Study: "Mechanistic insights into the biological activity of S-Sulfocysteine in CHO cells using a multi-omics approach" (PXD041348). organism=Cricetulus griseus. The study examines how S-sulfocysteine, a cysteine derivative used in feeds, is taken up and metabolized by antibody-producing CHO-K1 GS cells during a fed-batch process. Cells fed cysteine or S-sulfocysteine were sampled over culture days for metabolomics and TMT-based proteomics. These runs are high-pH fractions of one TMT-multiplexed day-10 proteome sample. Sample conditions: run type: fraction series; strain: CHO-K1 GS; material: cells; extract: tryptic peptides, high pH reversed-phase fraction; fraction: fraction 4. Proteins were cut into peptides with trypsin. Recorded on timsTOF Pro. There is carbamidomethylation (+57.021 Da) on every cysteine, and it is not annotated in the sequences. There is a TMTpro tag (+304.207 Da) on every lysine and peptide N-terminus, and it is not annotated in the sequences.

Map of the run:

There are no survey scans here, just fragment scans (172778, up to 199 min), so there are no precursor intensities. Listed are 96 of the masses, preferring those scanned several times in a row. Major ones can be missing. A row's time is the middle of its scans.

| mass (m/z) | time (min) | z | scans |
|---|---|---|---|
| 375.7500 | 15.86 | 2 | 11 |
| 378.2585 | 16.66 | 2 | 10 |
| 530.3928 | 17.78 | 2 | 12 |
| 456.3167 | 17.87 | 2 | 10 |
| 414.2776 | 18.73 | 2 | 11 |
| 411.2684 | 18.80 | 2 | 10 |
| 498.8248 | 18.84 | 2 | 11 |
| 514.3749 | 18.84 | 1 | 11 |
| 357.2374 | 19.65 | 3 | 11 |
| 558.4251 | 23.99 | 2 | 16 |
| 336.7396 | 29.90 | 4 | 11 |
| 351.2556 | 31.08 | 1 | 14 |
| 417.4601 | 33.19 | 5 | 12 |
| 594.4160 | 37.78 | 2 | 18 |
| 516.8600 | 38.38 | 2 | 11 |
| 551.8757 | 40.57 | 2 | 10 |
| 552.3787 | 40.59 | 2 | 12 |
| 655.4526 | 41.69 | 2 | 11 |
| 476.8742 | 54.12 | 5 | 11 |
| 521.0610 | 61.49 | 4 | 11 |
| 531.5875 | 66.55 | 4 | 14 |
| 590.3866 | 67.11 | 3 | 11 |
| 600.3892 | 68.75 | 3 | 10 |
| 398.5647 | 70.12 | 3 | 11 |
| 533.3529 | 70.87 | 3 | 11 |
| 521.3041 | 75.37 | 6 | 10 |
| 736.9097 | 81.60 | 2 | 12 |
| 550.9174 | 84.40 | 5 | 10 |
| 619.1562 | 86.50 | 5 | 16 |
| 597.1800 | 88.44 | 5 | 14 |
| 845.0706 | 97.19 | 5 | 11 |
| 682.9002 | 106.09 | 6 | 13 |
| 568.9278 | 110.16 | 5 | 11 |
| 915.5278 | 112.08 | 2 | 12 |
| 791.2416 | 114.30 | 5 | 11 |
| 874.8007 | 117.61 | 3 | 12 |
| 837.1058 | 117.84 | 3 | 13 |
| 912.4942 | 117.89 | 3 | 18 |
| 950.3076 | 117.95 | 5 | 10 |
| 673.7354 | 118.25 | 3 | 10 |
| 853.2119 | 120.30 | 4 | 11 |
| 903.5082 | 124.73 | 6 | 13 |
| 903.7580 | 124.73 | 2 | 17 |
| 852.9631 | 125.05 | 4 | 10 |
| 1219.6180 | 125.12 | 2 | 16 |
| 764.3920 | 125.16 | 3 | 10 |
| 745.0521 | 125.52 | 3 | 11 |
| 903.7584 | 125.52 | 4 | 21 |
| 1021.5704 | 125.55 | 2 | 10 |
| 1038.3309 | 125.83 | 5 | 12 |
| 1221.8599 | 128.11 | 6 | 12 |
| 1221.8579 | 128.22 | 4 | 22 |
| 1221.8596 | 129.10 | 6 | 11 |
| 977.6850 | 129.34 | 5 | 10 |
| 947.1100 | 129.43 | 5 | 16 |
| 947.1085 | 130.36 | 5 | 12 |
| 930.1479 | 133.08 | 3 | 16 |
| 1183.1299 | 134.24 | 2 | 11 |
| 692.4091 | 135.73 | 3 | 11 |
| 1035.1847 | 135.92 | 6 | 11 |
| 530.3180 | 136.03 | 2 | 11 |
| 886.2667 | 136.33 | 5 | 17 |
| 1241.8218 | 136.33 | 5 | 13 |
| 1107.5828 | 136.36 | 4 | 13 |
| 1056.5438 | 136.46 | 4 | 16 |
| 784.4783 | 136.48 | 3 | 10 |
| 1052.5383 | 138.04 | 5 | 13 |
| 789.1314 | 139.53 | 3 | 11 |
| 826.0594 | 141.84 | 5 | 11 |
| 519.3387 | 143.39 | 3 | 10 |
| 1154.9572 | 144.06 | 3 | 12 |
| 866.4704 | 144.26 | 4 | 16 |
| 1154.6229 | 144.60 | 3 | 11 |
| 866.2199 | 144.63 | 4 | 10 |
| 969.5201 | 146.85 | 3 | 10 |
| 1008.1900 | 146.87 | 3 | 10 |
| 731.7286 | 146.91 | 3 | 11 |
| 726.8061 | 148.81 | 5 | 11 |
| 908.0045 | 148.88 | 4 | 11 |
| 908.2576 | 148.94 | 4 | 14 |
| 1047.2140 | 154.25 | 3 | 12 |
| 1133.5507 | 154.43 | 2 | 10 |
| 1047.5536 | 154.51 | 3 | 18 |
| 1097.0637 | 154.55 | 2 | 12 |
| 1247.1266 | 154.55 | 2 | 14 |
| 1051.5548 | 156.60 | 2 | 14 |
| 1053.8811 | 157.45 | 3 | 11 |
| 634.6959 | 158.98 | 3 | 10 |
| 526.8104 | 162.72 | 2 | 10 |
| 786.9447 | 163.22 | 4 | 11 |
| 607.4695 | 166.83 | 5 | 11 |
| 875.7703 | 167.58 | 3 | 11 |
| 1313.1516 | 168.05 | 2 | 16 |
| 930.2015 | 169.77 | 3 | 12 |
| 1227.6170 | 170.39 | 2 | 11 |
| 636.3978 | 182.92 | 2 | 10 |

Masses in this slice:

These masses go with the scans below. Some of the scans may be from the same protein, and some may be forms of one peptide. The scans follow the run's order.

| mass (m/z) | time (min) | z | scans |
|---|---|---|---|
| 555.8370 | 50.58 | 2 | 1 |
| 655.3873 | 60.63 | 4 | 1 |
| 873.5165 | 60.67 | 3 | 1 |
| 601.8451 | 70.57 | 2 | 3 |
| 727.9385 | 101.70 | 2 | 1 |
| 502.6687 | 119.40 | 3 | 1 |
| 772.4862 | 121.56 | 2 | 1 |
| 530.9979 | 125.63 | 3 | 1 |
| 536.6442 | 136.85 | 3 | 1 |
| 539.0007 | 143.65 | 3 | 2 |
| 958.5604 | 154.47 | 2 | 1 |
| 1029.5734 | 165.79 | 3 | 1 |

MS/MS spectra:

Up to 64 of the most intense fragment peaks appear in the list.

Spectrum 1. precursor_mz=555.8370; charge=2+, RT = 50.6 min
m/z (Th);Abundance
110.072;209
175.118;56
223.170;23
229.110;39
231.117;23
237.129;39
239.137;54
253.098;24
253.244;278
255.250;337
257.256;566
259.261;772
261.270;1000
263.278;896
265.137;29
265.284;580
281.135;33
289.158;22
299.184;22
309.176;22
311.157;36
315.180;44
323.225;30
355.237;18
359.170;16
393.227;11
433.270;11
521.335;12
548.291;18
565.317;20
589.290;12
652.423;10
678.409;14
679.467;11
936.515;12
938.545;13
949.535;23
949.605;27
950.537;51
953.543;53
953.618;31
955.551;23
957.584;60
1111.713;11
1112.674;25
Proposed sequence: QLS[-18.0106]ALHR
Assignment confidence: very low
Runners-up: none
Fragment assignments: 175.118 -> y1, 565.317 -> y5, 678.409 -> y6, 433.270 -> b1, 548.291 -> y5-NH3, 110.072 -> imm(H)

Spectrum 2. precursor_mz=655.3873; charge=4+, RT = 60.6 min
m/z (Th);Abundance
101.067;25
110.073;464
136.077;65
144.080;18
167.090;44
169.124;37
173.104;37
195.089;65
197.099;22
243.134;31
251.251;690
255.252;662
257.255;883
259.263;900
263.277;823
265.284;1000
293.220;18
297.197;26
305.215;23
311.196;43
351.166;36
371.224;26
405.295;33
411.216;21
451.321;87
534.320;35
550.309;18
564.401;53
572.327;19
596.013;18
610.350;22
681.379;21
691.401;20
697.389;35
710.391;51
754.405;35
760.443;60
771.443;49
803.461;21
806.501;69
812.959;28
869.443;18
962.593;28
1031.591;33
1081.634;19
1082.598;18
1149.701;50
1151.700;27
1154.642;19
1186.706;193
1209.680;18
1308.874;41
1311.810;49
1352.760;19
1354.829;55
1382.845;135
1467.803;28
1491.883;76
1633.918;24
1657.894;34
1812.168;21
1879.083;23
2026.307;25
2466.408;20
Proposed sequence: GATYGKPVHHGVNQLK
Assignment confidence: very high
Runners-up: none
Fragment assignments: 451.321 -> y1, 564.401 -> y2, 806.501 -> y4, 962.593 -> y6, 534.320 -> b3, 697.389 -> b4, 754.405 -> b5, 1186.706 -> b6, 1382.845 -> b8, 760.443 -> b9^2, 610.350 -> y8-NH3^2, 1354.829 -> a8, 110.073 -> imm(H), 136.077 -> imm(Y), 305.215 -> whole tag

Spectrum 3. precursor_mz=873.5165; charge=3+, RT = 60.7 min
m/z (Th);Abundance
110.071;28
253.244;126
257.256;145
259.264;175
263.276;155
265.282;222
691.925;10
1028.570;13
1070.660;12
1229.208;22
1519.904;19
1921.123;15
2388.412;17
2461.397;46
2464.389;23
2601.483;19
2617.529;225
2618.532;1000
Proposed sequence: GATYGKPVHHGVNQLK
Assignment confidence: low
Runners-up: none
Fragment assignments: 691.925 -> b8^2, 1519.904 -> b9, 2618.532 -> precursor, 110.071 -> imm(H)

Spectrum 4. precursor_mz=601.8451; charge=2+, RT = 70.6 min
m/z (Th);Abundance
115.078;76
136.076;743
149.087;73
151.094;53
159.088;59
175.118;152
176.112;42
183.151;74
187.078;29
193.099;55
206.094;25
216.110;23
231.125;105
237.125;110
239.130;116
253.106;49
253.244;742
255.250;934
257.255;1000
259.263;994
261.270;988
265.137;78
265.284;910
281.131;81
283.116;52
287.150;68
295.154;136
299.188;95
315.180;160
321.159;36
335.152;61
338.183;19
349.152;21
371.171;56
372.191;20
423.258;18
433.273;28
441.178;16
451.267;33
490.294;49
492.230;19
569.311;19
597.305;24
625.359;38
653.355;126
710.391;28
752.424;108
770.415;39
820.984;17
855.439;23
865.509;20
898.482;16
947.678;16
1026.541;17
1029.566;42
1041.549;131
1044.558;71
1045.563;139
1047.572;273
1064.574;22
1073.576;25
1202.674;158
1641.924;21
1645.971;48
Proposed sequence: QGYVIYR
Assignment confidence: high
Runners-up: none
Fragment assignments: 175.118 -> y1, 338.183 -> y2, 451.267 -> y3, 770.415 -> y6, 433.273 -> b1, 490.294 -> b2, 653.355 -> b3, 752.424 -> b4, 865.509 -> b5, 321.159 -> y2-NH3, 625.359 -> a3, 136.076 -> imm(Y)

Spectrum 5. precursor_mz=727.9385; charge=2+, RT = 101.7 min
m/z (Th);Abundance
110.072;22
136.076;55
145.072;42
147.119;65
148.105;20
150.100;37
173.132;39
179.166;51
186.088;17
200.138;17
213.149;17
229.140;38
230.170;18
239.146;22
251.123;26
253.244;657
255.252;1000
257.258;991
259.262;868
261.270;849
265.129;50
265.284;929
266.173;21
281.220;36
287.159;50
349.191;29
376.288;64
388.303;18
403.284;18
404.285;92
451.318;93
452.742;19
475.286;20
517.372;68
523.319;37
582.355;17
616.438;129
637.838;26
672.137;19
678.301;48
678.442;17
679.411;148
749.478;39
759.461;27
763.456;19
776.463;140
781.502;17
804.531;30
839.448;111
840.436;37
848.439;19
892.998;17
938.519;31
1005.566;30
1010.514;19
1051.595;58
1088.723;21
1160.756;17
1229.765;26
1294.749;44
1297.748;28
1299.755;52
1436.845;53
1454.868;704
Proposed sequence: VLVCPMK
Assignment confidence: high
Runners-up: none
Fragment assignments: 451.318 -> y1, 582.355 -> y2, 679.411 -> y3, 839.448 -> y4, 938.519 -> y5, 1051.595 -> y6, 404.285 -> b1, 517.372 -> b2, 616.438 -> b3, 776.463 -> b4, 376.288 -> a1, 1454.868 -> precursor

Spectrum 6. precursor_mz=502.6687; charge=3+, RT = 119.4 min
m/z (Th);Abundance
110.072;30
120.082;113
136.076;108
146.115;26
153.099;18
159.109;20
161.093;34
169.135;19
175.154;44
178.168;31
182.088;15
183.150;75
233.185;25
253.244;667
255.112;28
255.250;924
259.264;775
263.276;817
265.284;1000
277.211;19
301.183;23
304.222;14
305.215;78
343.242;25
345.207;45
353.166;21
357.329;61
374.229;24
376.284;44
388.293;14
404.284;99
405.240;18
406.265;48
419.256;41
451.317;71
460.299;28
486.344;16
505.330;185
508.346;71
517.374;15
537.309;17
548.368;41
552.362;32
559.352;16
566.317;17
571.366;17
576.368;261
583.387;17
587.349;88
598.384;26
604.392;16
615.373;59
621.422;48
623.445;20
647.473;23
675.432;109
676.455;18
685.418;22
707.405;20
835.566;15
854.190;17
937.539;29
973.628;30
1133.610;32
Proposed sequence: SLAVPIVAK
Assignment confidence: high
Runners-up: none
Fragment assignments: 451.317 -> y1, 621.422 -> y3, 505.330 -> b2, 576.368 -> b3, 675.432 -> b4, 604.392 -> y3-NH3, 548.368 -> a3, 305.215 -> whole tag

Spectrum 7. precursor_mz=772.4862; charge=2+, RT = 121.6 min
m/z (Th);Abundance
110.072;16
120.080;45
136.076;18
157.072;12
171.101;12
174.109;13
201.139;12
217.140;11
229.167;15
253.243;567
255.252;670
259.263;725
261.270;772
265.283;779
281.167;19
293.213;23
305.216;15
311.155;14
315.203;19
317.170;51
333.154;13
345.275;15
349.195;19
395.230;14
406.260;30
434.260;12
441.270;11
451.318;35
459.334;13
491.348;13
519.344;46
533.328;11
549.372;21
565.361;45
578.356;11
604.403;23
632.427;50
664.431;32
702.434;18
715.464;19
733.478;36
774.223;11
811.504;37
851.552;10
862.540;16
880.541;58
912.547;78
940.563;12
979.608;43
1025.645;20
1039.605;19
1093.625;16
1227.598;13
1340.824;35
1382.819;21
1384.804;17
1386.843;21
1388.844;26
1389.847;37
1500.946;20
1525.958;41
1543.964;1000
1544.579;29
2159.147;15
Proposed sequence: TLITFVNK
Assignment confidence: high
Runners-up: none
Fragment assignments: 451.318 -> y1, 565.361 -> y2, 664.431 -> y3, 811.504 -> y4, 912.547 -> y5, 1025.645 -> y6, 406.260 -> b1, 519.344 -> b2, 632.427 -> b3, 733.478 -> b4, 880.541 -> b5, 979.608 -> b6, 715.464 -> b4-H2O, 862.540 -> b5-H2O, 491.348 -> a2, 1543.964 -> precursor, 120.080 -> imm(F), 305.216 -> whole tag

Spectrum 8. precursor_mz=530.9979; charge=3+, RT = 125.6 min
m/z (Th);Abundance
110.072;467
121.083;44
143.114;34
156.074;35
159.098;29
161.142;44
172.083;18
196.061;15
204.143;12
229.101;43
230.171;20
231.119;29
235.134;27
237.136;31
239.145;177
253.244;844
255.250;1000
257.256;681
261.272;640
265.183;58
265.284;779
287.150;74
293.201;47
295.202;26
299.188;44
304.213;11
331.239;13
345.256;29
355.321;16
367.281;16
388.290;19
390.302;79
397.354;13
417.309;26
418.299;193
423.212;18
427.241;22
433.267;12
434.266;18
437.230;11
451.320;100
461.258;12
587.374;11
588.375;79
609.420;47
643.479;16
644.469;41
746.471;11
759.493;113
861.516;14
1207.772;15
Proposed sequence: ILIDPFHK
Assignment confidence: low
Runners-up: none
Fragment assignments: 451.320 -> y1, 588.375 -> y2, 418.299 -> b1, 644.469 -> b3, 759.493 -> b4, 390.302 -> a1, 110.072 -> imm(H)

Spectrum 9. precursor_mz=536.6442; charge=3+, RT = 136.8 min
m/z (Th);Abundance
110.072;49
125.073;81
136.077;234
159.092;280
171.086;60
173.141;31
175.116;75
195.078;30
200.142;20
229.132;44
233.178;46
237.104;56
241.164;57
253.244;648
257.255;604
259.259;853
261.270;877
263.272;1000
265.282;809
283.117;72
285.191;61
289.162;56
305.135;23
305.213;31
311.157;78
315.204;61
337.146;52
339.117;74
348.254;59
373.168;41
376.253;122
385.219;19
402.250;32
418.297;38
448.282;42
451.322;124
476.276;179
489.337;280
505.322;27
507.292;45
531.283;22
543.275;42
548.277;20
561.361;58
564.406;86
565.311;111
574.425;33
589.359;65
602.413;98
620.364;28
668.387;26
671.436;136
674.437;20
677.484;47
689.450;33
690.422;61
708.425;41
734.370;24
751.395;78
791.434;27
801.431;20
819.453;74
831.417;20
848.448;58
Proposed sequence: ALLSAPWYLNR
Assignment confidence: very high
Runners-up: none
Fragment assignments: 175.116 -> y1, 289.162 -> y2, 402.250 -> y3, 565.311 -> y4, 751.395 -> y5, 848.448 -> y6, 376.253 -> b1, 489.337 -> b2, 602.413 -> b3, 689.450 -> b4, 385.219 -> y3-NH3, 548.277 -> y4-NH3, 734.370 -> y5-NH3, 831.417 -> y6-NH3, 671.436 -> b4-H2O, 348.254 -> a1, 574.425 -> a3, 136.077 -> imm(Y), 159.092 -> imm(W), 305.213 -> whole tag

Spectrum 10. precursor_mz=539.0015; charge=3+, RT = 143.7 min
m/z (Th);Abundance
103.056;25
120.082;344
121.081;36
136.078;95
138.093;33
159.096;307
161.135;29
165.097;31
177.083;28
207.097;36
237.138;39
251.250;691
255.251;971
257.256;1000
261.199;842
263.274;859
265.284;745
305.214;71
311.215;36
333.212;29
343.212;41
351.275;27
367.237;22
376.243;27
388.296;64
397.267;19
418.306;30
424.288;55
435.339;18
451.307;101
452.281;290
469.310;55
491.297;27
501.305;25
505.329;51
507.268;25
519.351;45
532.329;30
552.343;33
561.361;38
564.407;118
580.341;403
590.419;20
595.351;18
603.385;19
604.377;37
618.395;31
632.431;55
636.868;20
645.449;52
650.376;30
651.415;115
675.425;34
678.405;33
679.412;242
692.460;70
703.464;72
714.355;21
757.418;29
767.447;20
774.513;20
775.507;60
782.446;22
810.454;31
Proposed sequence: FQVMIQKL
Assignment confidence: very high
Runners-up: none
Fragment assignments: 564.407 -> y2, 692.460 -> y3, 452.281 -> b1, 580.341 -> b2, 679.412 -> b3, 810.454 -> b4, 675.425 -> y3-NH3, 424.288 -> a1, 552.343 -> a2, 651.415 -> a3, 120.082 -> imm(F), 305.214 -> whole tag

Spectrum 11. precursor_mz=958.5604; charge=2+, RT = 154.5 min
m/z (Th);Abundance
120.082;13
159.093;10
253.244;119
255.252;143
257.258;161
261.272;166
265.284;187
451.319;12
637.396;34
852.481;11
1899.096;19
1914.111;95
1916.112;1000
Proposed sequence: GLETFSQLVWK
Assignment confidence: high
Runners-up: none
Fragment assignments: 451.319 -> y1, 637.396 -> y2, 852.481 -> b5, 1916.112 -> precursor, 120.082 -> imm(F), 159.093 -> imm(W)

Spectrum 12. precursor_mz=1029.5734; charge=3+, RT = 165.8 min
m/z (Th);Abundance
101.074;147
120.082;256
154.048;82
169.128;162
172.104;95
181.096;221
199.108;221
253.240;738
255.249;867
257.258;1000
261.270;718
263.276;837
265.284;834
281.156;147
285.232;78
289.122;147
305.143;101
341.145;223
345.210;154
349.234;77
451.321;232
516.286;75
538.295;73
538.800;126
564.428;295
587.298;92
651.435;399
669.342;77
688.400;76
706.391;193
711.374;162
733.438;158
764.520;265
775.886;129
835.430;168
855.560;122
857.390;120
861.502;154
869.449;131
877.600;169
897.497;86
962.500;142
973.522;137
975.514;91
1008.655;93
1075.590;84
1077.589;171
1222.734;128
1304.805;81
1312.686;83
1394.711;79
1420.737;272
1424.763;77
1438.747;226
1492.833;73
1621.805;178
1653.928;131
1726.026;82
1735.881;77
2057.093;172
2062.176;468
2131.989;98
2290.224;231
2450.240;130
Proposed sequence: LDQAGEVLYQACNAVTTAILTVK
Assignment confidence: low
Runners-up: none
Fragment assignments: 451.321 -> y1, 651.435 -> y3, 764.520 -> y4, 877.600 -> y5, 897.497 -> y14^2

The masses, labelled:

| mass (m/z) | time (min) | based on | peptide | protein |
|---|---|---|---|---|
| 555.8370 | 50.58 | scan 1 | QLS[-18.0106]ALHR (only a guess) | Rpl15, if the peptide is right |
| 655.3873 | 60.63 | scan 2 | GATYGKPVHHGVNQLK | Rpl15 |
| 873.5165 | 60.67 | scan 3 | GATYGKPVHHGVNQLK (uncertain) | Rpl15, if the peptide is right |
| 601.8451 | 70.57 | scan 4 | QGYVIYR | Rpl15 |
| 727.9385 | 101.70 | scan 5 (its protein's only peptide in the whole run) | VLVCPMK | Rbbp5 (rests on one peptide) |
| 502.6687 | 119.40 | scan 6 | SLAVPIVAK | Titin (G3HAC6) |
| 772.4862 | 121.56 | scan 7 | TLITFVNK | Parva |
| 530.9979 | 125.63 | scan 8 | ILIDPFHK (uncertain) | Rpl15, if the peptide is right |
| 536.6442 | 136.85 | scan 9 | ALLSAPWYLNR | Beta-hexosaminidase (A0A061I8U9) |
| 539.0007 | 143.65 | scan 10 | FQVMIQKL | Trappc6b |
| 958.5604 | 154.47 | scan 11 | GLETFSQLVWK | Beta-hexosaminidase (A0A061I8U9) |
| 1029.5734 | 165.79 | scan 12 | LDQAGEVLYQACNAVTTAILTVK (uncertain) | Titin (G3HAC6), if the peptide is right |

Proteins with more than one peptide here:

- Scans 2 and 4: 2 peptides of Ribosomal protein L15 (Rpl15, G3H1F4). These scans cover residues 57-63 and 78-93 of its 204 residues. Scans 1, 3 and 8 may belong here too.
- Scans 9 and 11: 2 peptides of Beta-hexosaminidase (H671_4g11851, A0A061I8U9). These scans cover residues 156-166 and 431-441 of its 546 residues.